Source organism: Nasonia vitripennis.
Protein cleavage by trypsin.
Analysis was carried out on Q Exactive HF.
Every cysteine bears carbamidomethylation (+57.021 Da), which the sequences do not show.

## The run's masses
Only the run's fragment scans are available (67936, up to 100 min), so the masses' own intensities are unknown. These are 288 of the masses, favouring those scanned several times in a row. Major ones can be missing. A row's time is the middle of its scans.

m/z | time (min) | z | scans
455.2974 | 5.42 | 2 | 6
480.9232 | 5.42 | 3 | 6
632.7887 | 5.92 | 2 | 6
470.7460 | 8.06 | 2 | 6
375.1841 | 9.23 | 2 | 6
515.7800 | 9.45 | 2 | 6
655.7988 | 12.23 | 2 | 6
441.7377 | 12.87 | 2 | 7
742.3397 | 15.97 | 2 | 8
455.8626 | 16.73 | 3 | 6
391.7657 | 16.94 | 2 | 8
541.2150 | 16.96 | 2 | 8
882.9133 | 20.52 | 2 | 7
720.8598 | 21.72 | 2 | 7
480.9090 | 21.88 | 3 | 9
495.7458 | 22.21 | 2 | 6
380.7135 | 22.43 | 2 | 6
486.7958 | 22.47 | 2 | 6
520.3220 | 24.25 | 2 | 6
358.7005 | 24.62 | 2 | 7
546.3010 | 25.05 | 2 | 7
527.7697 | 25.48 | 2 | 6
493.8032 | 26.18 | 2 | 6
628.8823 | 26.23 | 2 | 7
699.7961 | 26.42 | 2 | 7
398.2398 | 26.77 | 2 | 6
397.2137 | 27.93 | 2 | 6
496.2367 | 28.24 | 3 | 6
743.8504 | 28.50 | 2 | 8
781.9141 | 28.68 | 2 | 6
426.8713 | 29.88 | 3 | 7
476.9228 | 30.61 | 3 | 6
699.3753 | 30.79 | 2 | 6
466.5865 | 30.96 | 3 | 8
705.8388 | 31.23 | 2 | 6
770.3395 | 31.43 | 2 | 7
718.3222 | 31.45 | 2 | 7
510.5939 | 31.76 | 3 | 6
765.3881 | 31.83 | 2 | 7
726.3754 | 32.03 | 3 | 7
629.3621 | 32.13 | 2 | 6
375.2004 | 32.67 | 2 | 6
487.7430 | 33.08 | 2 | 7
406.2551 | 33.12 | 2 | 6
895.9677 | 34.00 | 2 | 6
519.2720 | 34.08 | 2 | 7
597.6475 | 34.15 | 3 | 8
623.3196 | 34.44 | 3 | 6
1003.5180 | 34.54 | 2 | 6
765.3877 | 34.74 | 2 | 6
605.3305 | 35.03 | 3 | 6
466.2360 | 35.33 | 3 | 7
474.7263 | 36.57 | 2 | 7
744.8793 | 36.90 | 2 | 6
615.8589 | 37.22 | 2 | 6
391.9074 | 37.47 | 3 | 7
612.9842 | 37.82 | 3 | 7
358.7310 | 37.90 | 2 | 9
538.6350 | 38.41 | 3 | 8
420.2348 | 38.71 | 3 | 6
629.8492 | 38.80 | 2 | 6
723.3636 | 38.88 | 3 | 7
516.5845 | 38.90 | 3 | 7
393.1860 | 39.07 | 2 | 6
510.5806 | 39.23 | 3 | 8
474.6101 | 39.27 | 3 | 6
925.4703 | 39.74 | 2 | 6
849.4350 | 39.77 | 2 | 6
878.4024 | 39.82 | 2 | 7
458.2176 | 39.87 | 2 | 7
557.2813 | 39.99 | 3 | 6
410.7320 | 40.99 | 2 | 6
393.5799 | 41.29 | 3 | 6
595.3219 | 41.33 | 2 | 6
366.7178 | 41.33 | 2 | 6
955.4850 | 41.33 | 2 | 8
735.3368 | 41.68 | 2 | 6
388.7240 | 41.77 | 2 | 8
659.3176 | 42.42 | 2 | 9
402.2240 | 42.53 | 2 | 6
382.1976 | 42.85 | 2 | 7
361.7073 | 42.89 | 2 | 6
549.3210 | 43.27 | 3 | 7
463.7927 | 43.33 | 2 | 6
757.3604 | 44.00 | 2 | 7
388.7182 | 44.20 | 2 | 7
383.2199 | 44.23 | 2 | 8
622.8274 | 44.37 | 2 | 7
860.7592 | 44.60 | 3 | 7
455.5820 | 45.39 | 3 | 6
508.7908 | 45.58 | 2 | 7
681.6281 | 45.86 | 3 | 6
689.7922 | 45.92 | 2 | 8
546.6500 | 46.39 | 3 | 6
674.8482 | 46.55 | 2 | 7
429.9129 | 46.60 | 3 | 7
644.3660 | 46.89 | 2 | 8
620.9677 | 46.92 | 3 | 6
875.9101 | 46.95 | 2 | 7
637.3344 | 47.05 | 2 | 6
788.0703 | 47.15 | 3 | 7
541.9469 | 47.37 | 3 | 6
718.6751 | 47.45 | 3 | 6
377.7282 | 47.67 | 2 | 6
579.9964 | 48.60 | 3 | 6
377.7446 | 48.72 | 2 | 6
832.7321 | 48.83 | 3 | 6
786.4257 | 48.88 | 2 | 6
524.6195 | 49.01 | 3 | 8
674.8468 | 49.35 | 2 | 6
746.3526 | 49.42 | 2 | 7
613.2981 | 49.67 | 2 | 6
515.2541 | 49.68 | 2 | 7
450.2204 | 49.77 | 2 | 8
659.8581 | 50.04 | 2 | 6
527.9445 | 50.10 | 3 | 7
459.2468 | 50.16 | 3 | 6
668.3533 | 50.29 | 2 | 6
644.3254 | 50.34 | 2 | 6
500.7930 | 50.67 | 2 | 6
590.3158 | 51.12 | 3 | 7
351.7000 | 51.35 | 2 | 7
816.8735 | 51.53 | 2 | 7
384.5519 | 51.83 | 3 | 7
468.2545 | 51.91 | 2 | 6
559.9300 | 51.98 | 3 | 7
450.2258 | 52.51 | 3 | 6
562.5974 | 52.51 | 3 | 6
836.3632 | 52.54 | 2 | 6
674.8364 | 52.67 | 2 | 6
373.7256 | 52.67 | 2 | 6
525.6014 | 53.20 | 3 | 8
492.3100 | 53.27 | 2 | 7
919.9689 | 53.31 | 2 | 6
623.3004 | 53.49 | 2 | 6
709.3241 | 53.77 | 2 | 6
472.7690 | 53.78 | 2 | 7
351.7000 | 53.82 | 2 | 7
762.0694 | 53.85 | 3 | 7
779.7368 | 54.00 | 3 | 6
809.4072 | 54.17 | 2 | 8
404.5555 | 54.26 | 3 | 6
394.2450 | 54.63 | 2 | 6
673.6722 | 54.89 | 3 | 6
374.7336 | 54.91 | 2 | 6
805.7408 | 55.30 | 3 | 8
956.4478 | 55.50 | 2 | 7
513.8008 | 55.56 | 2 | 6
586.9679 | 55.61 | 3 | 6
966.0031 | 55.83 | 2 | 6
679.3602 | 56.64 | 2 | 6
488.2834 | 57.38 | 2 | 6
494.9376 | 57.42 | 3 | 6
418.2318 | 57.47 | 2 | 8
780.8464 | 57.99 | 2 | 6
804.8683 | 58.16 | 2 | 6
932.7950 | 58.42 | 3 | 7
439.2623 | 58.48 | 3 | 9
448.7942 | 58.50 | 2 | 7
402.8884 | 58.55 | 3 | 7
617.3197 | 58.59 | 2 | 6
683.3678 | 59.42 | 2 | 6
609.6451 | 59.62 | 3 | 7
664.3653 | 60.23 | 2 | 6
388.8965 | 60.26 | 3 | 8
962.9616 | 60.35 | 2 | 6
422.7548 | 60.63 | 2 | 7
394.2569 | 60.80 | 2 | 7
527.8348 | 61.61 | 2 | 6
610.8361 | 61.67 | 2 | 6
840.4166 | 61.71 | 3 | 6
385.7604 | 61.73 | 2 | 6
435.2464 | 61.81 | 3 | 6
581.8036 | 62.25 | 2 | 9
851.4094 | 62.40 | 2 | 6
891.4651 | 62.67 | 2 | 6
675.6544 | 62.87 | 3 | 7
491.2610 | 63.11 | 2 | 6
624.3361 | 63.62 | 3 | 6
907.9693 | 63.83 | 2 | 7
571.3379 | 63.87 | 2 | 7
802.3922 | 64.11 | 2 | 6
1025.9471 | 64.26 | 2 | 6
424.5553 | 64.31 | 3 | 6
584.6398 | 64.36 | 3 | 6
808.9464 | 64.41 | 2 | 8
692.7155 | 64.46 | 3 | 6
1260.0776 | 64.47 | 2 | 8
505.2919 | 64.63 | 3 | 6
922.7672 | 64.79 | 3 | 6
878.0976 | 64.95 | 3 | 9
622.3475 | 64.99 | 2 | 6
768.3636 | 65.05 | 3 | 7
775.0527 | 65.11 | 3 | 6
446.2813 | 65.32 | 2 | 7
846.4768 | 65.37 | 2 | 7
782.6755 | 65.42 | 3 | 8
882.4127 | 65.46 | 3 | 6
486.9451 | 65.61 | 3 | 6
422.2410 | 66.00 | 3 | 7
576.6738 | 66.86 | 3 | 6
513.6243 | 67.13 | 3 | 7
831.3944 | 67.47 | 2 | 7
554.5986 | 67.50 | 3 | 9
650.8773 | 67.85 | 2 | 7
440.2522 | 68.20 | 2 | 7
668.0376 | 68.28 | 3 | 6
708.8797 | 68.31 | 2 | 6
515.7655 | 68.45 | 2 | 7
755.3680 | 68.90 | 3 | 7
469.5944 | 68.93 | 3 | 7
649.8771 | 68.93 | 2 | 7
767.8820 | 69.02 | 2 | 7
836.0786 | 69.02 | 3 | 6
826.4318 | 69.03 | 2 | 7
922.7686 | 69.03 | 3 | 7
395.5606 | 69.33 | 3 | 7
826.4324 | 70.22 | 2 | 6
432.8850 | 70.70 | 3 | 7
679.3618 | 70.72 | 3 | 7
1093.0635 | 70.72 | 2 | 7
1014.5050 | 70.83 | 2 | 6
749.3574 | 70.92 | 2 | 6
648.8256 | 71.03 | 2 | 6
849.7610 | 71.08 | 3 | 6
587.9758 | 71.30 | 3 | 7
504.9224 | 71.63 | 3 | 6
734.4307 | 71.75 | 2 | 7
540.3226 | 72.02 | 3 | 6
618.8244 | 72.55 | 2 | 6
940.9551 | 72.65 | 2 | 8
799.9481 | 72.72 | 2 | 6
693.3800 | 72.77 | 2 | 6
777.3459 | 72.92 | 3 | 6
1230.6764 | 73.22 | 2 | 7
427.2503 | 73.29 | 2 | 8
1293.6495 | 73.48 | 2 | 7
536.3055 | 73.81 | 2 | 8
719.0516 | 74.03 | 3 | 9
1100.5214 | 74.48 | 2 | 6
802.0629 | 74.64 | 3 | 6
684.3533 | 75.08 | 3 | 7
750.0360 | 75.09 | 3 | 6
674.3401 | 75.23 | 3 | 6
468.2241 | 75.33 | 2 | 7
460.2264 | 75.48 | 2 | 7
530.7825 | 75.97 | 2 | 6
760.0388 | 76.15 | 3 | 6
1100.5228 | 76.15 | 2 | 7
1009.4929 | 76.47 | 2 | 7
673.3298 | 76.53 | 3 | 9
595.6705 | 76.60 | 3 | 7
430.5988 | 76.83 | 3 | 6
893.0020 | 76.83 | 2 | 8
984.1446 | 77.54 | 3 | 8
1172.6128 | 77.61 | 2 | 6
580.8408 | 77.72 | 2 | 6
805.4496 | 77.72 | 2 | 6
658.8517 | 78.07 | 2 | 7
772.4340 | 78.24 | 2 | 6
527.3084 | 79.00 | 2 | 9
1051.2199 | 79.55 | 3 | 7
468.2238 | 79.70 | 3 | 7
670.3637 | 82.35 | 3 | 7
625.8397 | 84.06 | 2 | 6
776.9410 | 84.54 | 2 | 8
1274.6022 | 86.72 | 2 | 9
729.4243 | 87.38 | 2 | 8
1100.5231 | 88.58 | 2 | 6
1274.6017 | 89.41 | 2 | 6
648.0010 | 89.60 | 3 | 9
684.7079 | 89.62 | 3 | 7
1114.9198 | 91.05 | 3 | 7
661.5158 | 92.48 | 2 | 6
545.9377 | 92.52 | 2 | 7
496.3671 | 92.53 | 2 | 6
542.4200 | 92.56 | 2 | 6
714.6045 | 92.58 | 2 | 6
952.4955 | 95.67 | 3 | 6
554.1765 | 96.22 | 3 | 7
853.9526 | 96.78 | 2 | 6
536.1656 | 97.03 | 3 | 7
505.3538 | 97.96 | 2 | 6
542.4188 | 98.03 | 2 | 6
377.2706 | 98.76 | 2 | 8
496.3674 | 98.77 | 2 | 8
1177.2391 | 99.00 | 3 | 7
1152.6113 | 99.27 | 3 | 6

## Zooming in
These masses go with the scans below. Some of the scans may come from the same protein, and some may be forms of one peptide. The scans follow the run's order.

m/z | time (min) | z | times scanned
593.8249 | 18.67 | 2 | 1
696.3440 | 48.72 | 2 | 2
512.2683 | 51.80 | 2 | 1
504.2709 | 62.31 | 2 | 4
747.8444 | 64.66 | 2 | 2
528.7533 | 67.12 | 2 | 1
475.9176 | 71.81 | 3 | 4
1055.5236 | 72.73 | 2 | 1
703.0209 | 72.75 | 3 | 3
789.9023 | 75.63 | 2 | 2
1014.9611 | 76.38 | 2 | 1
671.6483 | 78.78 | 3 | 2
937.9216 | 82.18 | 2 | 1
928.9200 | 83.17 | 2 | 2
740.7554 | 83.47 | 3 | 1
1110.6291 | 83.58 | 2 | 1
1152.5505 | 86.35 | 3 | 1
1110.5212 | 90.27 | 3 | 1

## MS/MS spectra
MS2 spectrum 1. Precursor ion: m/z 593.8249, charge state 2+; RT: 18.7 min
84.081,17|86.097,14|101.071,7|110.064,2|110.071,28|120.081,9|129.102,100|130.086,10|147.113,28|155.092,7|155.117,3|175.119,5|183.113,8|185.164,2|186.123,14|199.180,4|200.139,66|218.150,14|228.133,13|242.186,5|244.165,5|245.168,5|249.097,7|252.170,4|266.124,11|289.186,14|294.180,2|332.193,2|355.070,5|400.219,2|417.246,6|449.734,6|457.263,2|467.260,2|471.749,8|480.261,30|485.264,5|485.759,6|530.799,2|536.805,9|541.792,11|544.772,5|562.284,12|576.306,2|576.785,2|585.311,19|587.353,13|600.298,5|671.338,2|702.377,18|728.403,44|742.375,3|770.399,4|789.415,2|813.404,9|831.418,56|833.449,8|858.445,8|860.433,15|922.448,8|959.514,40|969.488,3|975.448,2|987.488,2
Best match: NLKEDGIQAAK
Match confidence: 99%
Peak labels:
* 129.102 = y(1)-H2O
* 200.139 = a(2)
* 831.418 = y(8)
* 959.514 = y(9)
* 480.261 = y(9)++
* 147.113 = y(1)
* 585.311 = precursor-NH3++
* 702.377 = y(7)
* 84.081 = imm(K-NH3)
* 86.097 = imm(L/I)
* 289.186 = y(3)
* 218.150 = y(2)
* 228.133 = b(2)
* 587.353 = y(6)
* 130.086 = y(1)-NH3
* 813.404 = y(8)-H2O
* 536.805 = y(10)++
* 471.749 = y(9)-NH3++
* 101.071 = imm(Q)
* 449.734 = b(8)++
* 417.246 = y(4)
* 242.186 = int LK
* 600.298 = b(5)
* 770.399 = b(7)
* 969.488 = b(9)
* 294.180 = y(6)++
* 400.219 = y(4)-NH3
* 467.260 = b(4)-H2O

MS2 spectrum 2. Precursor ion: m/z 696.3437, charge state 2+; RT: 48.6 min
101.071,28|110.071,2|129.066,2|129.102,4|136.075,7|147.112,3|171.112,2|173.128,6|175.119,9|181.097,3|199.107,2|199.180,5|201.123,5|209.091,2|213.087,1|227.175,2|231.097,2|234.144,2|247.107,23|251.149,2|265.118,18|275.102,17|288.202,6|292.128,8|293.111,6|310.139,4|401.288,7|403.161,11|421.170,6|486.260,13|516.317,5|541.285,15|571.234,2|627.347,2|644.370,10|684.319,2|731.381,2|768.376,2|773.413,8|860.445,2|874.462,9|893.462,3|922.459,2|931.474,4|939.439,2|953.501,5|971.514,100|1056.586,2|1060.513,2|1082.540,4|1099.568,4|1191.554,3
Best match: EYQPTEQDILR
Match confidence: 99%
Peak labels:
* 971.514 = y(8)
* 101.071 = imm(Q)
* 265.118 = a(2)
* 275.102 = b(2)-H2O
* 541.285 = y(9)-H2O++
* 486.260 = y(8)++
* 403.161 = b(3)-H2O
* 644.370 = y(5)
* 175.119 = y(1)
* 874.462 = y(7)
* 773.413 = y(6)
* 292.128 = int YQ
* 401.288 = y(3)
* 136.075 = imm(Y)
* 421.170 = b(3)
* 293.111 = b(2)
* 288.202 = y(2)
* 516.317 = y(4)
* 953.501 = y(8)-H2O
* 199.180 = int IL-CO
* 1082.540 = y(9)-NH3
* 1099.568 = y(9)
* 181.097 = int PT-H2O
* 571.234 = int PTEQD
* 171.112 = int PT-CO
* 227.175 = int IL
* 199.107 = int PT
* 684.319 = int PTEQDI
* 231.097 = int TE
* 627.347 = y(5)-NH3
* 213.087 = int TE-H2O

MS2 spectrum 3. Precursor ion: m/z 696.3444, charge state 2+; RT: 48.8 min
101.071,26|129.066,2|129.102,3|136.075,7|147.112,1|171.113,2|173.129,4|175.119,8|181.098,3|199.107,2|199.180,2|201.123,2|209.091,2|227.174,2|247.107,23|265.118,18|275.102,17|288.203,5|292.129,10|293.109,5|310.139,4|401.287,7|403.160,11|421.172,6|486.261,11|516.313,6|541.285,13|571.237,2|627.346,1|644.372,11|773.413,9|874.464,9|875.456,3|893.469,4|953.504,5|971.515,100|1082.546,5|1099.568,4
Same precursor as scan 2 and at about the same time. Shared peaks include scan 2's y(3), y(4), y(5), y(6), y(7), y(8), y(8)++ and y(9).
Best match: EYQPTEQDILR
Match confidence: 99%
Peak labels:
* 971.515 = y(8)
* 101.071 = imm(Q)
* 265.118 = a(2)
* 275.102 = b(2)-H2O
* 541.285 = y(9)-H2O++
* 403.160 = b(3)-H2O
* 486.261 = y(8)++
* 644.372 = y(5)
* 292.129 = int YQ
* 874.464 = y(7)
* 773.413 = y(6)
* 175.119 = y(1)
* 401.287 = y(3)
* 136.075 = imm(Y)
* 421.172 = b(3)
* 516.313 = y(4)
* 953.504 = y(8)-H2O
* 293.109 = b(2)
* 288.203 = y(2)
* 1082.546 = y(9)-NH3
* 1099.568 = y(9)
* 181.098 = int PT-H2O
* 571.237 = int PTEQD
* 171.113 = int PT-CO
* 199.180 = int IL-CO
* 199.107 = int PT
* 227.174 = int IL
* 627.346 = y(5)-NH3

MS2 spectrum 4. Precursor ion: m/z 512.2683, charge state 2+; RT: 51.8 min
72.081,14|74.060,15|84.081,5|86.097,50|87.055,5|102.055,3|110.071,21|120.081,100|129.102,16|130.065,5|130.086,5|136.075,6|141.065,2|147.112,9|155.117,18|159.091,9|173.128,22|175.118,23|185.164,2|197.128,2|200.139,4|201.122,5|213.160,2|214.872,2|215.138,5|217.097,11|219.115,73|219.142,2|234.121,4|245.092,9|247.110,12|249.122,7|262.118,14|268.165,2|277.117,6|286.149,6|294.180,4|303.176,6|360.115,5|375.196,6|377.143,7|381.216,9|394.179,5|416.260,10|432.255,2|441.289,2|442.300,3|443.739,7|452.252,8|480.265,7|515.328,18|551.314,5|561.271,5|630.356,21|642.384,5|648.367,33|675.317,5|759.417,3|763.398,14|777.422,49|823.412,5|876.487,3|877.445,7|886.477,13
Best match: M[Oxidation]VFDVIQR
Match confidence: 99%
Peak labels:
* 120.081 = imm(F)
* 219.115 = a(2)
* 86.097 = imm(L/I)
* 777.422 = y(6)
* 175.118 = y(1)
* 630.356 = y(5)
* 515.328 = y(4)
* 72.081 = imm(V)
* 247.110 = b(2)
* 416.260 = y(3)
* 480.265 = precursor-CH4SO++
* 286.149 = y(2)-NH3
* 303.176 = y(2)
* 394.179 = b(3)
* 759.417 = y(6)-H2O
* 876.487 = y(7)
* 213.160 = int VI
* 185.164 = int VI-CO
Probably mixed in: FNDPVASFK/2 at m/z 512.76, with y(1) 147.112, b(2) 262.118, y(2) 294.180, b(3) 377.143, y(4) 452.252, y(5) 551.314, y(6) 648.367, y(7) 763.398

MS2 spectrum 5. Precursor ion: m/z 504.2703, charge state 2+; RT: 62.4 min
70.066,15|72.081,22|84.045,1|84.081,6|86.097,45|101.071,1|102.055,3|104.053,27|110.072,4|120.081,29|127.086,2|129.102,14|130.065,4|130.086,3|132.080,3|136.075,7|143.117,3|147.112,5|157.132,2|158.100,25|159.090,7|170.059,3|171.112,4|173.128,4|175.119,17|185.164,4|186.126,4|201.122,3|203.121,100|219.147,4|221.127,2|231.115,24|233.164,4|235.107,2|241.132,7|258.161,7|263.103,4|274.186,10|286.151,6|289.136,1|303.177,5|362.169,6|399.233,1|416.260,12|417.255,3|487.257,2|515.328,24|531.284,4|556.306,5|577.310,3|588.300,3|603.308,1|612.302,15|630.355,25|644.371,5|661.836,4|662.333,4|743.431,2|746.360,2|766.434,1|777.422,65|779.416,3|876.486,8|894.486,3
Against scan 4, the neutral mass is about 16.00 Da lighter. Recurring here: scan 4's y(1), y(2), y(3), y(4), y(5), y(6) and y(7). Moved by the same mass: scan 4's b(2) to 231.115.
Best match: MVFDVIQR
Match confidence: 99%
Peak labels:
* 203.121 = a(2)
* 777.422 = y(6)
* 86.097 = imm(L/I)
* 120.081 = imm(F)
* 104.053 = imm(M)
* 630.355 = y(5)
* 231.115 = b(2)
* 515.328 = y(4)
* 72.081 = imm(V)
* 175.119 = y(1)
* 416.260 = y(3)
* 876.486 = y(7)
* 286.151 = y(2)-NH3
* 362.169 = int VFD
* 303.177 = y(2)
* 263.103 = int FD
* 235.107 = int FD-CO
* 84.045 = imm(Q-NH3)
* 101.071 = imm(Q)
* 399.233 = y(3)-NH3

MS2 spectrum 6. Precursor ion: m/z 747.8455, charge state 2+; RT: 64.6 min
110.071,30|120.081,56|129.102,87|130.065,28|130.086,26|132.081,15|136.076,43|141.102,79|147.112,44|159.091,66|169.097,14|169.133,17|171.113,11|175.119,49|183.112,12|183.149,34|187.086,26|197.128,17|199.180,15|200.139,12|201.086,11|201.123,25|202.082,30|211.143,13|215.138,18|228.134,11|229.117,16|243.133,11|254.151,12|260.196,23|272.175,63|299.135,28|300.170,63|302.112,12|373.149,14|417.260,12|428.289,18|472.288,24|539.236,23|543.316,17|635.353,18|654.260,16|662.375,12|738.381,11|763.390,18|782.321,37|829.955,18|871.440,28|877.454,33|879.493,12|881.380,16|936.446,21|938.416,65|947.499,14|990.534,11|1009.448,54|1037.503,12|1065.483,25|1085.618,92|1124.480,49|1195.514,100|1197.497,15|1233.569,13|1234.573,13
Best match: LWADAGVQDCFGR
Match confidence: 99%
Peak labels:
* 1195.514 = y(11)
* 159.091 = imm(W)
* 938.416 = y(8)
* 300.170 = b(2)
* 272.175 = a(2)
* 120.081 = imm(F)
* 1009.448 = y(9)
* 1124.480 = y(10)
* 175.119 = y(1)
* 782.321 = y(6)
* 539.236 = y(4)
* 654.260 = y(5)
* 881.380 = y(7)
* 373.149 = int WAD
* 228.134 = int AGV

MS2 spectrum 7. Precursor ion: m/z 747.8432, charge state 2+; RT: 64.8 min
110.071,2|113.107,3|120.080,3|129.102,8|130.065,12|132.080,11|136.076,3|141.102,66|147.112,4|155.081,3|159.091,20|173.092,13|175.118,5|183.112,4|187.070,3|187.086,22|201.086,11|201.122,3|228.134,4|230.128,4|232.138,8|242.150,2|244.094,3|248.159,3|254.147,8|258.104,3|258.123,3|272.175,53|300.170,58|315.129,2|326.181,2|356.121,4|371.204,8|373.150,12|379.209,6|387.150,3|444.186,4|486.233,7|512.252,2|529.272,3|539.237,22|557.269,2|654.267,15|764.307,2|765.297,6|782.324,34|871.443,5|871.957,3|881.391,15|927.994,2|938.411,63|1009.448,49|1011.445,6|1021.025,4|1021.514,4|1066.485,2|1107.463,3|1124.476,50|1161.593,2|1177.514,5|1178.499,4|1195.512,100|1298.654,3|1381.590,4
Same precursor as scan 6 and at about the same time. The peaks in common include scan 6's y(4), y(5), y(6), y(7), y(8), y(9), y(10) and y(11).
Best match: LWADAGVQDCFGR
Match confidence: 99%
Peak labels:
* 1195.512 = y(11)
* 938.411 = y(8)
* 300.170 = b(2)
* 272.175 = a(2)
* 1124.476 = y(10)
* 1009.448 = y(9)
* 782.324 = y(6)
* 539.237 = y(4)
* 159.091 = imm(W)
* 881.391 = y(7)
* 654.267 = y(5)
* 373.150 = int WAD
* 371.204 = b(3)
* 232.138 = y(2)
* 486.233 = b(4)
* 765.297 = y(6)-NH3
* 379.209 = y(3)
* 175.118 = y(1)
* 230.128 = int WA-CO
* 1381.590 = y(12)
* 228.134 = int VQ
* 444.186 = int WADA
* 120.080 = imm(F)
* 258.123 = int WA
* 529.272 = a(5)
* 244.094 = int QD
* 187.070 = int AD
* 315.129 = int ADAG
* 764.307 = y(6)-H2O
* 557.269 = b(5)

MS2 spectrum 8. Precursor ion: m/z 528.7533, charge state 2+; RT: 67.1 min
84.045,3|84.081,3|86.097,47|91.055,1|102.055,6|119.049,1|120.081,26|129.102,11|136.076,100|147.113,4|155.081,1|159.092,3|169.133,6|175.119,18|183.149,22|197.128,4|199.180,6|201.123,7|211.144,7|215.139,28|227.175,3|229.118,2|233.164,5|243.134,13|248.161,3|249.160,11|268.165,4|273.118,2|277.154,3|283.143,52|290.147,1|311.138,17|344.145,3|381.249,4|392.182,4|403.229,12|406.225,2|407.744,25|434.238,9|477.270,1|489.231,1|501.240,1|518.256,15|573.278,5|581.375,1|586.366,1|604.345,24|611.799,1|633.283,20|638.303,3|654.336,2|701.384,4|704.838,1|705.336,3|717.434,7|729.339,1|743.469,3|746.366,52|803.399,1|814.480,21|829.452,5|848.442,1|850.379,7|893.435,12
Best match: YFLDDLDR
Match confidence: 99%
Peak labels:
* 136.076 = imm(Y)
* 746.366 = y(6)
* 283.143 = a(2)
* 86.097 = imm(L/I)
* 120.081 = imm(F)
* 633.283 = y(5)
* 175.119 = y(1)
* 311.138 = b(2)
* 518.256 = y(4)
* 893.435 = y(7)
* 403.229 = y(3)
* 201.123 = int LD-CO
* 344.145 = int LDD
* 229.118 = int LD
* 273.118 = y(2)-NH3
* 290.147 = y(2)
* 729.339 = y(6)-NH3

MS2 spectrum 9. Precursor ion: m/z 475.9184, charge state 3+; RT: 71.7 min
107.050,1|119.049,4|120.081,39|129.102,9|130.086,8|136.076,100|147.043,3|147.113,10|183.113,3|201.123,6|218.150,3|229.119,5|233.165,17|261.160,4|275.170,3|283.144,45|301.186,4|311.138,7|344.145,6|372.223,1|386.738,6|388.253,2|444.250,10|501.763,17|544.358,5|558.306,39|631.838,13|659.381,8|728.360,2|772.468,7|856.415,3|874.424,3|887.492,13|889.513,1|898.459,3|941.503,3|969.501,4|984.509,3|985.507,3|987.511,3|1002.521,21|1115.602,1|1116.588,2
Compared with scan 8, the neutral mass is about 369.24 Da heavier. Shared peaks include scan 8's b(2). Shifted by that mass: scan 8's y(1) to 544.358 (y(5) here), y(2) to 659.381 (y(6) here), y(3) to 772.468 (y(7) here), y(4) to 887.492 (y(8) here), y(5) to 1002.521 (y(9) here).
Best match: YFLDDLDRLGAK
Match confidence: 99%
Peak labels:
* 136.076 = imm(Y)
* 283.144 = a(2)
* 120.081 = imm(F)
* 558.306 = y(10)++
* 1002.521 = y(9)
* 501.763 = y(9)++
* 233.165 = int FL-CO
* 887.492 = y(8)
* 631.838 = y(11)++
* 147.113 = y(1)
* 444.250 = y(8)++
* 129.102 = y(1)-H2O
* 130.086 = y(1)-NH3
* 659.381 = y(6)
* 311.138 = b(2)
* 772.468 = y(7)
* 386.738 = y(7)++
* 201.123 = y(2)-NH3
* 344.145 = int LDD
* 229.119 = int LD
* 544.358 = y(5)
* 261.160 = int FL
* 275.170 = y(3)
* 985.507 = y(9)-H2O iso1
* 218.150 = y(2)
* 984.509 = y(9)-H2O
* 388.253 = y(4)
* 1115.602 = y(10)

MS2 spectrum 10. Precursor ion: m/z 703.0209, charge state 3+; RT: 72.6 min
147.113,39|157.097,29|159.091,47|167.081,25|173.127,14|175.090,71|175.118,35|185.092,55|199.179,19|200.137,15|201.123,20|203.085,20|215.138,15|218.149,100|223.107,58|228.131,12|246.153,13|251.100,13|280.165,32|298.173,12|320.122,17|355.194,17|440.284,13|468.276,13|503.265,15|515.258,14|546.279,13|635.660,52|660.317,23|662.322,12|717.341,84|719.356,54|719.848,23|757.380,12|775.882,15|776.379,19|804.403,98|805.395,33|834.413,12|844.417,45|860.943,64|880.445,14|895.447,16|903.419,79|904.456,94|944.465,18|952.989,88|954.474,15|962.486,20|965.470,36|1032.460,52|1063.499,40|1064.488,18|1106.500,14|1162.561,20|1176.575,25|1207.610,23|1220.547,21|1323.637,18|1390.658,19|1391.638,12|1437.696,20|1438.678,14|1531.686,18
Best match: AMPSLGINFLTNERETDAK
Match confidence: 99%
Peak labels:
* 218.149 = y(2)
* 804.403 = y(14)++
* 904.456 = y(16)++
* 952.989 = y(17)++
* 175.090 = a(2)
* 860.943 = y(15)++
* 185.092 = int PS
* 719.356 = y(6)
* 635.660 = y(17)+++
* 1063.499 = y(9)
* 147.113 = y(1)
* 280.165 = int PSL-H2O
* 157.097 = int PS-CO
* 1176.575 = y(10)
* 167.081 = int PS-H2O
* 203.085 = b(2)
* 1437.696 = y(12)
* 201.123 = y(2)-NH3
* 776.379 = y(13)++ iso1
* 944.465 = y(17)-NH3++
* 1323.637 = y(11)
* 355.194 = int PSLG
* 895.447 = y(16)-H2O++
* 775.882 = y(13)++
* 200.137 = y(2)-H2O
* 215.138 = int LT
* 468.276 = int PSLGI
* 662.322 = y(11)++
* 298.173 = int PSL

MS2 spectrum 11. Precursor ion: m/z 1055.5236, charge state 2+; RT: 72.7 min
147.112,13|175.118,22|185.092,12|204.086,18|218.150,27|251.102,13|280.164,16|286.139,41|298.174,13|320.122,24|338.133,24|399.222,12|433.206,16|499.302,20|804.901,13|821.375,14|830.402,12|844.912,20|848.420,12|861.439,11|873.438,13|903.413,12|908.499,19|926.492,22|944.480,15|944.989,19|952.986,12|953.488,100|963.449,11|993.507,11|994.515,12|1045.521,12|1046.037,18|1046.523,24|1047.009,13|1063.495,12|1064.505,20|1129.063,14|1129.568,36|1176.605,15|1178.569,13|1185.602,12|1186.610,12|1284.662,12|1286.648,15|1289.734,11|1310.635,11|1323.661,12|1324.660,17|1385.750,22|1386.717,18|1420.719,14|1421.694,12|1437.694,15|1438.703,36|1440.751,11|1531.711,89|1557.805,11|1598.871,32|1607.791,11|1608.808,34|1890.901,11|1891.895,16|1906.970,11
Best match: AMPSLGIN[Deamidated]FLTNERETDAK picked at isotope +2
Match confidence: 90%
Peak labels:
* 953.488 = y(17)++
* 286.139 = int GIN[Deamidated]
* 1438.703 = y(12)
* 1129.568 = b(11)-NH3
* 1608.808 = y(14)
* 218.150 = y(2)
* 1046.523 = b(10) iso1
* 1064.505 = y(9) iso1
* 944.989 = y(17)-NH3++
* 1324.660 = y(11) iso1
* 1891.895 = b(17) iso1
* 1176.605 = y(10)
* 944.480 = y(17)-H2O++
* 147.112 = y(1)
* 804.901 = y(14)++
* 830.402 = y(7)-H2O
* 1323.661 = y(11)
* 1045.521 = b(10)
* 1063.495 = y(9)
* 848.420 = y(7)
* 861.439 = y(15)++
* 1890.901 = b(17)

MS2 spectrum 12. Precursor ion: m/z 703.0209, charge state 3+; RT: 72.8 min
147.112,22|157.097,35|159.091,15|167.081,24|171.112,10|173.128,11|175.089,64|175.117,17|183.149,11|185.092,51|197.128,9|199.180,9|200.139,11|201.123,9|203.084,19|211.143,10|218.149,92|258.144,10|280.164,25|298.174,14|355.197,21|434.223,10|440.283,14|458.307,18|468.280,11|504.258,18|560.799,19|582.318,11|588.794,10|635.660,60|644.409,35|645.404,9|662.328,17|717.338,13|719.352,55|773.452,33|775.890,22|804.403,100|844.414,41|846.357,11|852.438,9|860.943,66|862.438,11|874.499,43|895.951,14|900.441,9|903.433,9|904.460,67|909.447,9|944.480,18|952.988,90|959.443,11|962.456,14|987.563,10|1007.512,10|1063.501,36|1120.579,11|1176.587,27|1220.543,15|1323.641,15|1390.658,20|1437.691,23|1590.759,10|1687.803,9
Same precursor as scan 10 and at about the same time. Recurring here: scan 10's y(11)++, y(12), y(13)++, y(14)++, y(15)++, y(16)++, y(17)++ and y(17)+++.
Best match: AMPSLGINFLTNERETDAK
Match confidence: 99%
Peak labels:
* 804.403 = y(14)++
* 218.149 = y(2)
* 952.988 = y(17)++
* 904.460 = y(16)++
* 860.943 = y(15)++
* 175.089 = a(2)
* 635.660 = y(17)+++
* 719.352 = y(12)++
* 185.092 = int PS
* 1063.501 = y(9)
* 157.097 = int PS-CO
* 1176.587 = y(10)
* 280.164 = int PSL-H2O
* 167.081 = int PS-H2O
* 1437.691 = y(12)
* 147.112 = y(1)
* 775.890 = y(13)++
* 355.197 = int PSLG
* 203.084 = b(2)
* 944.480 = y(17)-NH3++
* 662.328 = y(11)++
* 1323.641 = y(11)
* 895.951 = y(16)-NH3++
* 962.456 = y(8)
* 298.174 = int PSL
* 468.280 = int PSLGI
* 200.139 = y(2)-H2O
* 582.318 = int PSLGIN
* 588.794 = y(10)++
* 1590.759 = y(14)-NH3
* 171.112 = int LG
* 258.144 = int SLG
* 434.223 = y(4)
* 201.123 = y(2)-NH3
* 852.438 = y(15)-NH3++
Probably mixed in: LPVIQHNGFNLTESVAIVR/3 at m/z 703.06, with y(1) 175.117, b(2) 211.143, y(4) 458.307, y(6) 644.409, y(7) 773.452, y(8) 874.499, b(10) 1120.579

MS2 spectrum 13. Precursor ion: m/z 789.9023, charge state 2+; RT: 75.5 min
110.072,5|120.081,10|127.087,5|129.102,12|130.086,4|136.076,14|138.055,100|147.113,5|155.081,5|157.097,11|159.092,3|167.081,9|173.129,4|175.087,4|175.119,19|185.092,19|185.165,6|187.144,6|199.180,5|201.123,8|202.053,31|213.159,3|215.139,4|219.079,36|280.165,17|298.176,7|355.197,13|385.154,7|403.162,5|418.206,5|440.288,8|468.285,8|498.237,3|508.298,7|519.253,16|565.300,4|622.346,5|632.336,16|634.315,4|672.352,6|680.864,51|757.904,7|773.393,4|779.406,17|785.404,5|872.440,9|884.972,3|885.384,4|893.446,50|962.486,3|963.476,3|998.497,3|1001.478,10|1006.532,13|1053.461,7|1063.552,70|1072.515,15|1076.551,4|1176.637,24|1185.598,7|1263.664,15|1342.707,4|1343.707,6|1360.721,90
Best match: AM[Oxidation]PSLGINFLTNER
Match confidence: 99%
Peak labels:
* 1360.721 = y(12)
* 1063.552 = y(9)
* 680.864 = y(12)++
* 893.446 = y(7)
* 219.079 = b(2)
* 1176.637 = y(10)
* 175.119 = y(1)
* 280.165 = int PSL-H2O
* 779.406 = y(6)
* 632.336 = y(5)
* 519.253 = y(4)
* 1263.664 = y(11)
* 355.197 = int PSLG
* 1006.532 = y(8)
* 120.081 = imm(F)
* 201.123 = int SL
* 757.904 = precursor-CH4SO++
* 298.176 = int PSL
* 385.154 = b(4)-H2O
* 672.352 = y(12)-NH3++
* 187.144 = int LT-CO
* 1343.707 = y(12)-NH3
* 403.162 = b(4)
* 418.206 = y(3)
* 155.081 = b(2)-CH4SO
* 215.139 = int LT
* 1342.707 = y(12)-H2O
* 173.129 = int SL-CO
* 498.237 = b(5)-H2O
Probably mixed in: SPEQCPSVVSLLAESYNPHVR/3 at m/z 790.39, with b(2) 185.092, y(4) 508.298, y(6) 785.404, y(7) 872.440, y(8) 1001.478, y(9) 1072.515, y(10) 1185.598

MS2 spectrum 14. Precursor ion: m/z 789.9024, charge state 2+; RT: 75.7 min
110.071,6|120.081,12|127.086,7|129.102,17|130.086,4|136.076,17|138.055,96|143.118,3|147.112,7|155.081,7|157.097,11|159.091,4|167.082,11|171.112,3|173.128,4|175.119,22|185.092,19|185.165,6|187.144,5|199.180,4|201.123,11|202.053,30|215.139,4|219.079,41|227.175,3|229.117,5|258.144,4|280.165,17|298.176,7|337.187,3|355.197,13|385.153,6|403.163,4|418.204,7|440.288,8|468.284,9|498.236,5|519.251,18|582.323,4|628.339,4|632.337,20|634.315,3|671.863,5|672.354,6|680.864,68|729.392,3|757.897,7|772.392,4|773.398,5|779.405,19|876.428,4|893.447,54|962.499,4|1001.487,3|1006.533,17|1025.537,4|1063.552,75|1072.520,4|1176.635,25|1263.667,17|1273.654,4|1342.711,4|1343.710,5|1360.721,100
Same precursor as scan 13 and at about the same time. The peaks in common include scan 13's y(6), y(7), y(8), y(9), y(10), y(11), y(12) and y(12)++.
Best match: AM[Oxidation]PSLGINFLTNER
Match confidence: 99%
Peak labels:
* 1360.721 = y(12)
* 1063.552 = y(9)
* 680.864 = y(12)++
* 893.447 = y(7)
* 219.079 = b(2)
* 1176.635 = y(10)
* 175.119 = y(1)
* 632.337 = y(5)
* 779.405 = y(6)
* 185.092 = int PS
* 519.251 = y(4)
* 1263.667 = y(11)
* 1006.533 = y(8)
* 280.165 = int PSL-H2O
* 355.197 = int PSLG
* 120.081 = imm(F)
* 201.123 = int SL
* 157.097 = int PS-CO
* 167.082 = int PS-H2O
* 468.284 = int PSLGI
* 298.176 = int PSL
* 418.204 = y(3)
* 757.897 = precursor-CH4SO++
* 155.081 = b(2)-CH4SO
* 385.153 = b(4)-H2O
* 672.354 = y(12)-NH3++
* 187.144 = int LT-CO
* 1343.710 = y(12)-H2O iso1
* 671.863 = y(12)-H2O++
* 498.236 = b(5)-H2O
* 403.163 = b(4)
* 258.144 = int SLG
* 215.139 = int LT
* 876.428 = y(7)-NH3
* 582.323 = int PSLGIN
* 173.128 = int SL-CO
* 1342.711 = y(12)-H2O
* 171.112 = int LG
* 143.118 = int LG-CO

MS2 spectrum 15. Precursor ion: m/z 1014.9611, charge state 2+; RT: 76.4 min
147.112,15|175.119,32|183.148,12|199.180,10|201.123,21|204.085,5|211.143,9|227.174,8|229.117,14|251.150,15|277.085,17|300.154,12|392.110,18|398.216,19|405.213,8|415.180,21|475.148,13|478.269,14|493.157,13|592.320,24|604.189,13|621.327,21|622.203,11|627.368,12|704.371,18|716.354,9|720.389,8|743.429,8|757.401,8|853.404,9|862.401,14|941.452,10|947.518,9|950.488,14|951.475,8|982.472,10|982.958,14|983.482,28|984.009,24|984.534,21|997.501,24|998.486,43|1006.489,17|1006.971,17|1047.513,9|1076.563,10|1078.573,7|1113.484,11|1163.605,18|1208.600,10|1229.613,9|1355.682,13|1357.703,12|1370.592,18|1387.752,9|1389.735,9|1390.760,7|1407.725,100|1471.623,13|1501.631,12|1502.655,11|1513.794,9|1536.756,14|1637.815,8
Best match: M[Oxidation]EDTEPFSEELLSAMKR
Match confidence: 90%
Peak labels:
* 1407.725 = y(12)
* 175.119 = y(1)
* 592.320 = y(5)
* 1163.605 = y(10)
* 704.371 = y(12)++
* 392.110 = b(3)
* 277.085 = b(2)
* 982.958 = precursor-CH4SO++
* 1536.756 = y(13)
* 475.148 = b(4)-H2O
* 604.189 = b(5)-H2O
* 493.157 = b(4)
* 622.203 = b(5)
* 941.452 = y(16)++
* 1076.563 = y(9)
* 947.518 = y(8)
* 1389.735 = y(12)-H2O
* 1637.815 = y(14)

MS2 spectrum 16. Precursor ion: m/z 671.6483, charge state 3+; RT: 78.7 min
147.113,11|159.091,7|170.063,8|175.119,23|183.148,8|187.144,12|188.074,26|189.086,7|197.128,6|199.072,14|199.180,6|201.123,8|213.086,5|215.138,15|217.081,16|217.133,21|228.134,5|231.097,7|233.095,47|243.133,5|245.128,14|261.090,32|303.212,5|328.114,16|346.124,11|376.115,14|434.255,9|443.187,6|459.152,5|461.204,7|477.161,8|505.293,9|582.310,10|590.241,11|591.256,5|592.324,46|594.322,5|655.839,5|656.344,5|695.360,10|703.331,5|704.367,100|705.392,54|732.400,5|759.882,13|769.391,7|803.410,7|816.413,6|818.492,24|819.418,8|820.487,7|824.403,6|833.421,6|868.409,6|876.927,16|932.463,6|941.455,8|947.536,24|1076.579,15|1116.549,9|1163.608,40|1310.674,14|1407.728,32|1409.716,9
Compared with scan 15, the neutral mass is about 15.98 Da lighter. Recurring here: that scan's y(1), y(5), y(8), y(9), y(10), y(12), y(12)++ and y(16)++. Shifted by that mass: scan 15's b(3) to 376.115, b(4) to 477.161.
Best match: MEDTEPFSEELLSAMKR
Match confidence: 99%
Peak labels:
* 704.367 = y(12)++
* 233.095 = a(2)
* 592.324 = y(5)
* 1163.608 = y(10)
* 261.090 = b(2)
* 1407.728 = y(12)
* 947.536 = y(8)
* 818.492 = y(7)
* 175.119 = y(1)
* 217.133 = int PF-CO
* 328.114 = int EDT-H2O
* 876.927 = y(15)++
* 217.081 = int DT
* 215.138 = int EL-CO
* 1076.579 = y(9)
* 199.072 = int DT-H2O
* 245.128 = int PF
* 376.115 = b(3)
* 1310.674 = y(11)
* 759.882 = y(13)-H2O++
* 346.124 = int EDT
* 590.241 = int PFSEE
* 582.310 = y(10)++
* 695.360 = y(12)-H2O++
* 505.293 = y(4)
* 434.255 = y(3)
* 201.123 = int LS
* 941.455 = y(16)++
* 477.161 = b(4)
* 819.418 = y(14)++
* 461.204 = int EPFS
* 231.097 = int TE
* 189.086 = int DT-CO
* 868.409 = y(15)-NH3++
* 459.152 = b(4)-H2O
* 656.344 = y(11)++ iso1
* 213.086 = int TE-H2O
* 703.331 = int PFSEEL
* 655.839 = y(11)++
* 243.133 = int EL
* 303.212 = y(2)

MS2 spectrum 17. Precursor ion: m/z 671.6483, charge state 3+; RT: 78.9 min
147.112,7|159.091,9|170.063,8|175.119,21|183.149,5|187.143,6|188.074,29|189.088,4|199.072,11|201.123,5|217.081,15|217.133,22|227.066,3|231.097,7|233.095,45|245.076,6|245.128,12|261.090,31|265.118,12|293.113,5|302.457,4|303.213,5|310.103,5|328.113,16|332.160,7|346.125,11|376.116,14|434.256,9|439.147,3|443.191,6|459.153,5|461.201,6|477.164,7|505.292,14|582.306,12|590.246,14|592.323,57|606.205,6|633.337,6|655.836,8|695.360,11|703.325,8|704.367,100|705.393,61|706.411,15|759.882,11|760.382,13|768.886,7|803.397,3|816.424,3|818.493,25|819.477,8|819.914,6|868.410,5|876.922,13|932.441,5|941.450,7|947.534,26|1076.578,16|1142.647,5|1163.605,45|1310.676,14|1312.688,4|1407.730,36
Same precursor as scan 16 and at about the same time. Shared peaks include that scan's y(10), y(10)++, y(11), y(11)++, y(12), y(12)++, y(15)++ and y(16)++.
Best match: MEDTEPFSEELLSAMKR
Match confidence: 99%
Peak labels:
* 704.367 = y(12)++
* 592.323 = y(5)
* 1163.605 = y(10)
* 233.095 = a(2)
* 1407.730 = y(12)
* 261.090 = b(2)
* 947.534 = y(8)
* 818.493 = y(7)
* 217.133 = int PF-CO
* 175.119 = y(1)
* 1076.578 = y(9)
* 328.113 = int EDT-H2O
* 217.081 = int DT
* 376.116 = b(3)
* 505.292 = y(4)
* 1310.676 = y(11)
* 590.246 = int PFSEE
* 760.382 = y(13)-NH3++
* 876.922 = y(15)++
* 245.128 = int PF
* 582.306 = y(10)++
* 199.072 = int DT-H2O
* 759.882 = y(13)-H2O++
* 695.360 = y(12)-H2O++
* 346.125 = int EDT
* 434.256 = y(3)
* 655.836 = y(11)++
* 703.325 = int PFSEEL
* 941.450 = y(16)++
* 332.160 = int PFS
* 768.886 = y(13)++
* 231.097 = int TE
* 477.164 = b(4)
* 606.205 = b(5)
* 245.076 = int ED
* 461.201 = int EPFS
* 459.153 = b(4)-H2O
* 201.123 = int LS
* 868.410 = y(15)-NH3++
* 303.213 = y(2)
* 932.441 = y(16)-H2O++
* 189.088 = int DT-CO
* 227.066 = int ED-H2O

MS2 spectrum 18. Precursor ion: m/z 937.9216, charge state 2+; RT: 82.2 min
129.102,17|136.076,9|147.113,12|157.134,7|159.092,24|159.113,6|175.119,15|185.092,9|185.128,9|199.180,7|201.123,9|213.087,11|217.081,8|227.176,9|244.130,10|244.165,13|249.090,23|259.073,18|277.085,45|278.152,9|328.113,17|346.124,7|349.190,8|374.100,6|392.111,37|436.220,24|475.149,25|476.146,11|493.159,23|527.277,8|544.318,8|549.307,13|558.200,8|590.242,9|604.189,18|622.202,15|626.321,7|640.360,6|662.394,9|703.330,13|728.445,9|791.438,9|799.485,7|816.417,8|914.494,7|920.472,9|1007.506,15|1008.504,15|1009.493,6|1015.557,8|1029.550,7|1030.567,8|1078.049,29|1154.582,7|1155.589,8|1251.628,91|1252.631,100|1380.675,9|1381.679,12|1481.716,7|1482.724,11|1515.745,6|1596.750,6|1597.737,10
Best match: M[Oxidation]EDTEPFSEELLSAMK picked at isotope +2
Match confidence: 99%
Peak labels:
* 1252.631 = y(11) iso1
* 1251.628 = y(11)
* 277.085 = b(2)
* 392.111 = b(3)
* 475.149 = b(4)-H2O
* 436.220 = y(4)
* 493.159 = b(4)
* 249.090 = a(2)
* 259.073 = b(2)-H2O
* 604.189 = b(5)-H2O
* 328.113 = b(3)-CH4SO
* 129.102 = y(1)-H2O
* 1008.504 = y(9) iso1
* 1007.506 = y(9)
* 622.202 = b(5)
* 549.307 = y(5)
* 703.330 = int PFSEEL
* 1381.679 = y(12) iso1
* 147.113 = y(1)
* 1482.724 = y(13) iso1
* 213.087 = b(2)-CH4SO
* 278.152 = y(2)
* 227.176 = int LL
* 662.394 = y(6)
* 590.242 = int PFSEE
* 201.123 = int LS
* 791.438 = y(7)
* 920.472 = y(8)
* 1380.675 = y(12)
* 217.081 = int DT
* 1155.589 = y(10) iso1
* 558.200 = b(5)-CH4SO
* 349.190 = y(3)
* 1154.582 = y(10)
* 1481.716 = y(13)
* 346.124 = int EDT
* 199.180 = int LL-CO
* 626.321 = y(11)++
* 374.100 = b(3)-H2O
* 1596.750 = y(14)

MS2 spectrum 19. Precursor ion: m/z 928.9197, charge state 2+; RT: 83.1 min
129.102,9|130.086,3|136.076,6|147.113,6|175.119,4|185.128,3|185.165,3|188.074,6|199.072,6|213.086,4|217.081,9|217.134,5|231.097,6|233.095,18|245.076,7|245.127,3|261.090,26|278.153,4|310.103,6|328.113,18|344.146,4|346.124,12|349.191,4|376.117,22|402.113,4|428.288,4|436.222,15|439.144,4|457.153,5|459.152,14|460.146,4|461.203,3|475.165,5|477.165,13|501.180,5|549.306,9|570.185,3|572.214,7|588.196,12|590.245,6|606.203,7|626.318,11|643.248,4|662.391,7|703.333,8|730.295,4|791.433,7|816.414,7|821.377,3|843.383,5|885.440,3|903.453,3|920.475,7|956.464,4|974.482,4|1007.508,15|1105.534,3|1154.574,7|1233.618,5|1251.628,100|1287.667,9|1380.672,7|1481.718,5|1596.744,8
Relative to scan 16, this peptide measures about 156.10 Da lighter. Shared peaks include scan 16's b(2), b(3) and b(4). Shifted by that mass: that scan's y(2) to 147.113 (y(1) here), y(3) to 278.153 (y(2) here), y(4) to 349.191 (y(3) here), y(5) to 436.222 (y(4) here), y(7) to 662.391 (y(6) here).
Best match: MEDTEPFSEELLSAMK
Match confidence: 99%
Peak labels:
* 1251.628 = y(11)
* 261.090 = b(2)
* 376.117 = b(3)
* 328.113 = int EDT-H2O
* 233.095 = a(2)
* 436.222 = y(4)
* 1007.508 = y(9)
* 459.152 = b(4)-H2O
* 477.165 = b(4)
* 346.124 = int EDT
* 588.196 = b(5)-H2O
* 626.318 = y(11)++
* 549.306 = y(5)
* 129.102 = y(1)-H2O
* 217.081 = int DT
* 703.333 = int PFSEEL
* 1596.744 = y(14)
* 1154.574 = y(10)
* 1380.672 = y(12)
* 662.391 = y(6)
* 606.203 = b(5)
* 791.433 = y(7)
* 245.076 = int ED
* 920.475 = y(8)
* 590.245 = int PFSEE
* 199.072 = int DT-H2O
* 147.113 = y(1)
* 231.097 = int TE
* 1481.718 = y(13)
* 475.165 = int EDTE
* 217.134 = int PF-CO
* 1233.618 = y(11)-H2O
* 349.191 = y(3)
* 278.153 = y(2)
* 213.086 = int TE-H2O
* 130.086 = y(1)-NH3
* 245.127 = int PF
* 461.203 = int EPFS
* 903.453 = y(8)-NH3

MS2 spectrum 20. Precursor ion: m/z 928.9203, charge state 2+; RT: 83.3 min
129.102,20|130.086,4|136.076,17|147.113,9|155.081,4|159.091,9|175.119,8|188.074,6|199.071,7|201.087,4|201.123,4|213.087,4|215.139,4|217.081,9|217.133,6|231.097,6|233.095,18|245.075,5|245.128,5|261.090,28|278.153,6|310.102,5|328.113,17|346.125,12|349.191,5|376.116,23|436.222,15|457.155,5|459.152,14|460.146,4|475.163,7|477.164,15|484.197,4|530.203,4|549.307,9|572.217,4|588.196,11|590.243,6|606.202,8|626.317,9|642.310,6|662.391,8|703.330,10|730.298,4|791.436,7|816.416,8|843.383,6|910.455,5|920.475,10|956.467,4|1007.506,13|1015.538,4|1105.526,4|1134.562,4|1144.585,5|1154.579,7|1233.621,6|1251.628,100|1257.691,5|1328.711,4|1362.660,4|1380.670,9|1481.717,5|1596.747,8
The same precursor as scan 19 and at about the same time. Recurring here: that scan's y(8), y(9), y(10), y(11), y(11)++, y(12), y(13) and y(14).
Best match: MEDTEPFSEELLSAMK
Match confidence: 99%
Peak labels:
* 1251.628 = y(11)
* 261.090 = b(2)
* 376.116 = b(3)
* 129.102 = y(1)-H2O
* 233.095 = a(2)
* 328.113 = int EDT-H2O
* 477.164 = b(4)
* 436.222 = y(4)
* 459.152 = b(4)-H2O
* 1007.506 = y(9)
* 346.125 = int EDT
* 588.196 = b(5)-H2O
* 703.330 = int PFSEEL
* 920.475 = y(8)
* 147.113 = y(1)
* 549.307 = y(5)
* 626.317 = y(11)++
* 1380.670 = y(12)
* 217.081 = int DT
* 606.202 = b(5)
* 662.391 = y(6)
* 1596.747 = y(14)
* 199.071 = int DT-H2O
* 1154.579 = y(10)
* 475.163 = int EDTE
* 791.436 = y(7)
* 278.153 = y(2)
* 217.133 = int PF-CO
* 1233.621 = y(11)-H2O
* 231.097 = int TE
* 590.243 = int PFSEE
* 245.075 = int ED
* 1481.717 = y(13)
* 349.191 = y(3)
* 245.128 = int PF
* 130.086 = y(1)-NH3
* 213.087 = int TE-H2O
* 201.123 = int LS
* 1362.660 = y(12)-H2O

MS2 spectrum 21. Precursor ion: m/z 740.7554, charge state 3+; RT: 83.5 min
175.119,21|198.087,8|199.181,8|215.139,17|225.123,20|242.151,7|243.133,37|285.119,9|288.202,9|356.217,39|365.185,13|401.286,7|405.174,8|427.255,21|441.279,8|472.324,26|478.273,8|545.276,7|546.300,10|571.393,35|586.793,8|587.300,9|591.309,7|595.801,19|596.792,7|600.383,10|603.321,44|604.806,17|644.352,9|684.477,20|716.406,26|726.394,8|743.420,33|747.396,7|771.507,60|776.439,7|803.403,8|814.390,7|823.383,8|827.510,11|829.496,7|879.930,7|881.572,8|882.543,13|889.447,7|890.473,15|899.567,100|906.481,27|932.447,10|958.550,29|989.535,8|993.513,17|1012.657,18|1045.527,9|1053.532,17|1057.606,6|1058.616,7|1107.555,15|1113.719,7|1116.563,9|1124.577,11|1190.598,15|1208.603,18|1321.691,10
Best match: QYRPVVYSNTIQSLVAILR
Match confidence: 99%
Peak labels:
* 899.567 = y(8)
* 771.507 = y(7)
* 571.393 = y(5)
* 743.420 = b(6)
* 906.481 = b(7)
* 472.324 = y(4)
* 175.119 = y(1)
* 684.477 = y(6)
* 595.801 = b(10)-H2O++
* 1012.657 = y(9)
* 1208.603 = b(10)
* 604.806 = b(10)++
* 993.513 = b(8)
* 215.139 = int TI
* 1107.555 = b(9)
* 1190.598 = b(10)-H2O
* 882.543 = y(8)-NH3
* 1321.691 = b(11)
* 288.202 = y(2)
* 644.352 = b(5)
* 726.394 = b(6)-NH3
* 441.279 = y(8)-H2O++
* 401.286 = y(3)
* 242.151 = int IQ

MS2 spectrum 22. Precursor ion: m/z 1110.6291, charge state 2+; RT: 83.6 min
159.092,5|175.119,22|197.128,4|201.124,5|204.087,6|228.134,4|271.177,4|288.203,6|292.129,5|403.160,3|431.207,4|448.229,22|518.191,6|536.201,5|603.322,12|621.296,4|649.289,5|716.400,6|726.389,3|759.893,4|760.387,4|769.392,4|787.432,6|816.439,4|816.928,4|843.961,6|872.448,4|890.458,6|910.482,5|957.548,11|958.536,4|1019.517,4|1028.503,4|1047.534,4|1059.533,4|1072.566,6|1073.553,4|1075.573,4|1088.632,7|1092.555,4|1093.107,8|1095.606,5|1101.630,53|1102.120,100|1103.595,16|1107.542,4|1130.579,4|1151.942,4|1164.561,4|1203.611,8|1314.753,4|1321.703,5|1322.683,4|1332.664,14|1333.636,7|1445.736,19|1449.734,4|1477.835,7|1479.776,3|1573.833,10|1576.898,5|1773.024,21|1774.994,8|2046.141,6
Same neutral mass as scan 21, at another charge and at about the same time. Shared peaks include scan 21's b(9), b(11), y(1) and y(2).
Best match: QYRPVVYSNTIQSLVAILR
Match confidence: 99%
Peak labels:
* 1102.120 = precursor-NH3++
* 1101.630 = precursor-H2O++
* 175.119 = y(1)
* 448.229 = b(3)
* 1773.024 = y(16)
* 1477.835 = y(13)
* 2046.141 = b(18)
* 288.203 = y(2)
* 1321.703 = b(11)
* 201.124 = int SL
* 1576.898 = y(14)
* 910.482 = b(16)++
* 292.129 = b(2)
* 1107.542 = b(9)
* 1314.753 = y(12)
* 197.128 = int PV
* 760.387 = b(13)-NH3++
* 759.893 = b(13)-H2O++
* 816.928 = b(14)-NH3++
* 431.207 = b(3)-NH3
* 271.177 = y(2)-NH3
* 1449.734 = b(12)
* 816.439 = b(14)-H2O++
* 726.389 = b(6)-NH3

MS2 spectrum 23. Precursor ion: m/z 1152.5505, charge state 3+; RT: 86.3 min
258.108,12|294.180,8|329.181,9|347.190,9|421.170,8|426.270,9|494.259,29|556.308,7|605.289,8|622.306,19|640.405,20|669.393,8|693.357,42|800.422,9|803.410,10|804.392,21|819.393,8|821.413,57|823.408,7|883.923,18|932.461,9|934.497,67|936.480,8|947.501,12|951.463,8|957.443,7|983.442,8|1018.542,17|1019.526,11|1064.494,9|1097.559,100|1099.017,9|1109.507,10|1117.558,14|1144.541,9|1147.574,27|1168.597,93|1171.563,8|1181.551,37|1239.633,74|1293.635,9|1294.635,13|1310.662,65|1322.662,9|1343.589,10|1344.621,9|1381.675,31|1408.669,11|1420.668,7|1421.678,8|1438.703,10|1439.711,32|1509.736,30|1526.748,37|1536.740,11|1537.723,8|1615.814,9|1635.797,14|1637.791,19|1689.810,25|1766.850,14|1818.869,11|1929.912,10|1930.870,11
Best match: KSPLTICFAEYAGAQEYSEAAAYIQAQFEAK
Match confidence: 99%
Peak labels:
* 1097.559 = y(9)
* 1168.597 = y(10)
* 1239.633 = y(11)
* 934.497 = y(8)
* 821.413 = y(7)
* 693.357 = y(6)
* 1526.748 = y(14)
* 1439.711 = y(13)
* 1381.675 = b(12)
* 1509.736 = b(14)
* 494.259 = y(4)
* 1147.574 = b(10)
* 1689.810 = y(15)
* 804.392 = y(7)-NH3
* 640.405 = b(6)
* 1637.791 = b(15)
* 883.923 = b(16)++
* 1018.542 = b(9)
* 1766.850 = b(16)
* 258.108 = int QE
* 947.501 = b(8)
* 1818.869 = y(16)
* 1408.669 = b(26)-H2O++
* 1438.703 = b(13)
* 803.410 = y(7)-H2O
* 1929.912 = b(17)
* 800.422 = b(7)
* 1144.541 = b(21)++
* 347.190 = y(3)
* 426.270 = b(4)
* 329.181 = y(3)-H2O
* 1064.494 = b(19)-H2O++
* 819.393 = b(15)++
* 605.289 = y(5)-NH3
* 1421.678 = b(13)-NH3
* 421.170 = int QEY

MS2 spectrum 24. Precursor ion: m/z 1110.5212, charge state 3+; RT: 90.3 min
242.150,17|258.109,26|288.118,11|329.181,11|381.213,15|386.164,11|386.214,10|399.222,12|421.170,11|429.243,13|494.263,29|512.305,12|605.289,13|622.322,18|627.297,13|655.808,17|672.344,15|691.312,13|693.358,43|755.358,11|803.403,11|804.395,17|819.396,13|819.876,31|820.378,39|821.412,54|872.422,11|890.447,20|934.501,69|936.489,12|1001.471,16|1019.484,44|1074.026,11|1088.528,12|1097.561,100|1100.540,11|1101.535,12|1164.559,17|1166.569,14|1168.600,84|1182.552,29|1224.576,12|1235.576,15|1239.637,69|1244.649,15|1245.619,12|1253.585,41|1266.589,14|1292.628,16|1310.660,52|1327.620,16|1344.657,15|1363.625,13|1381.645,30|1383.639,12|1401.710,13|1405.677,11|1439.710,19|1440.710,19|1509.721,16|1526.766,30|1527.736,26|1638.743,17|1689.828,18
Best match: SPLTICFAEYAGAQEYSEAAAYIQAQFEAK picked at isotope +2
Match confidence: 95%
Peak labels:
* 1097.561 = y(9)
* 1168.600 = y(10)
* 934.501 = y(8)
* 1239.637 = y(11)
* 821.412 = y(7)
* 1310.660 = y(12)
* 1019.484 = b(9)
* 693.358 = y(6)
* 1253.585 = b(11)
* 1526.766 = y(14)
* 1381.645 = b(13)
* 1182.552 = b(10)
* 494.263 = y(4)
* 258.109 = int QE
* 890.447 = b(8)
* 1440.710 = y(13) iso1
* 1439.710 = y(13)
* 1689.828 = y(15)
* 622.322 = y(5)
* 242.150 = int IQ
* 804.395 = y(7)-NH3
* 1638.743 = b(15)
* 1164.559 = b(10)-H2O
* 1509.721 = b(14)
* 1001.471 = b(9)-H2O
* 1235.576 = b(11)-H2O
* 672.344 = b(6)
* 381.213 = b(4)-H2O
* 819.396 = b(7)
* 1363.625 = b(13)-H2O
* 605.289 = y(5)-NH3
* 512.305 = b(5)
* 399.222 = b(4)
* 755.358 = y(14)-NH3++
* 288.118 = int SEA
* 329.181 = y(3)-H2O
* 872.422 = b(8)-H2O
* 421.170 = int QEY
* 386.164 = int GAQE
* 803.403 = y(7)-H2O

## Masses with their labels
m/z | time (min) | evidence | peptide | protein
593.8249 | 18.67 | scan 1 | NLKEDGIQAAK | Uncharacterized protein (A0A7M7R1L5)
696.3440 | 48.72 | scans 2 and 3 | EYQPTEQDILR | Uncharacterized protein (A0A7M7R1L5)
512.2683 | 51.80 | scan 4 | M[Oxidation]VFDVIQR | Uncharacterized protein (A0A7M7R1L5)
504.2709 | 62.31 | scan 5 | MVFDVIQR | Uncharacterized protein (A0A7M7R1L5)
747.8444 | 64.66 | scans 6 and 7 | LWADAGVQDCFGR | Uncharacterized protein (A0A7M7R1L5)
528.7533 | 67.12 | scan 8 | YFLDDLDR | Uncharacterized protein (A0A7M7R1L5)
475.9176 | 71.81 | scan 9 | YFLDDLDRLGAK | Uncharacterized protein (A0A7M7R1L5)
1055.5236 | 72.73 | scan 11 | AMPSLGIN[Deamidated]FLTNERETDAK picked at isotope +2 | Uncharacterized protein (A0A7M7R1L5)
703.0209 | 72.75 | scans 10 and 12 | AMPSLGINFLTNERETDAK | Uncharacterized protein (A0A7M7R1L5)
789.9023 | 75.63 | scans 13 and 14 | AM[Oxidation]PSLGINFLTNER | Uncharacterized protein (A0A7M7R1L5)
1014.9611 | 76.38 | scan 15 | M[Oxidation]EDTEPFSEELLSAMKR | Uncharacterized protein (A0A7M7R1L5)
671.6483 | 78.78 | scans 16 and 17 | MEDTEPFSEELLSAMKR | Uncharacterized protein (A0A7M7R1L5)
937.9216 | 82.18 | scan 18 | M[Oxidation]EDTEPFSEELLSAMK picked at isotope +2 | Uncharacterized protein (A0A7M7R1L5)
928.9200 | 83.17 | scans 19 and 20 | MEDTEPFSEELLSAMK | Uncharacterized protein (A0A7M7R1L5)
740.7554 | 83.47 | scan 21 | QYRPVVYSNTIQSLVAILR | Uncharacterized protein (A0A7M7R1L5)
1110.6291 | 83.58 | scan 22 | QYRPVVYSNTIQSLVAILR | Uncharacterized protein (A0A7M7R1L5)
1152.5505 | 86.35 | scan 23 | KSPLTICFAEYAGAQEYSEAAAYIQAQFEAK | Uncharacterized protein (A0A7M7R1L5)
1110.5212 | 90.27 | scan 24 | SPLTICFAEYAGAQEYSEAAAYIQAQFEAK picked at isotope +2 | Uncharacterized protein (A0A7M7R1L5)

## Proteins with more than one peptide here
- Scans 1, 2, 3, 4, 5, 6, 7, 8, 9, 10, 11, 12, 13, 14, 15, 16, 17, 18, 19, 20, 21, 22, 23 and 24: 13 peptides of Uncharacterized protein (A0A7M7R1L5). These scans cover residues 22-32, 68-143, 155-177 and 281-311 of its 354 residues.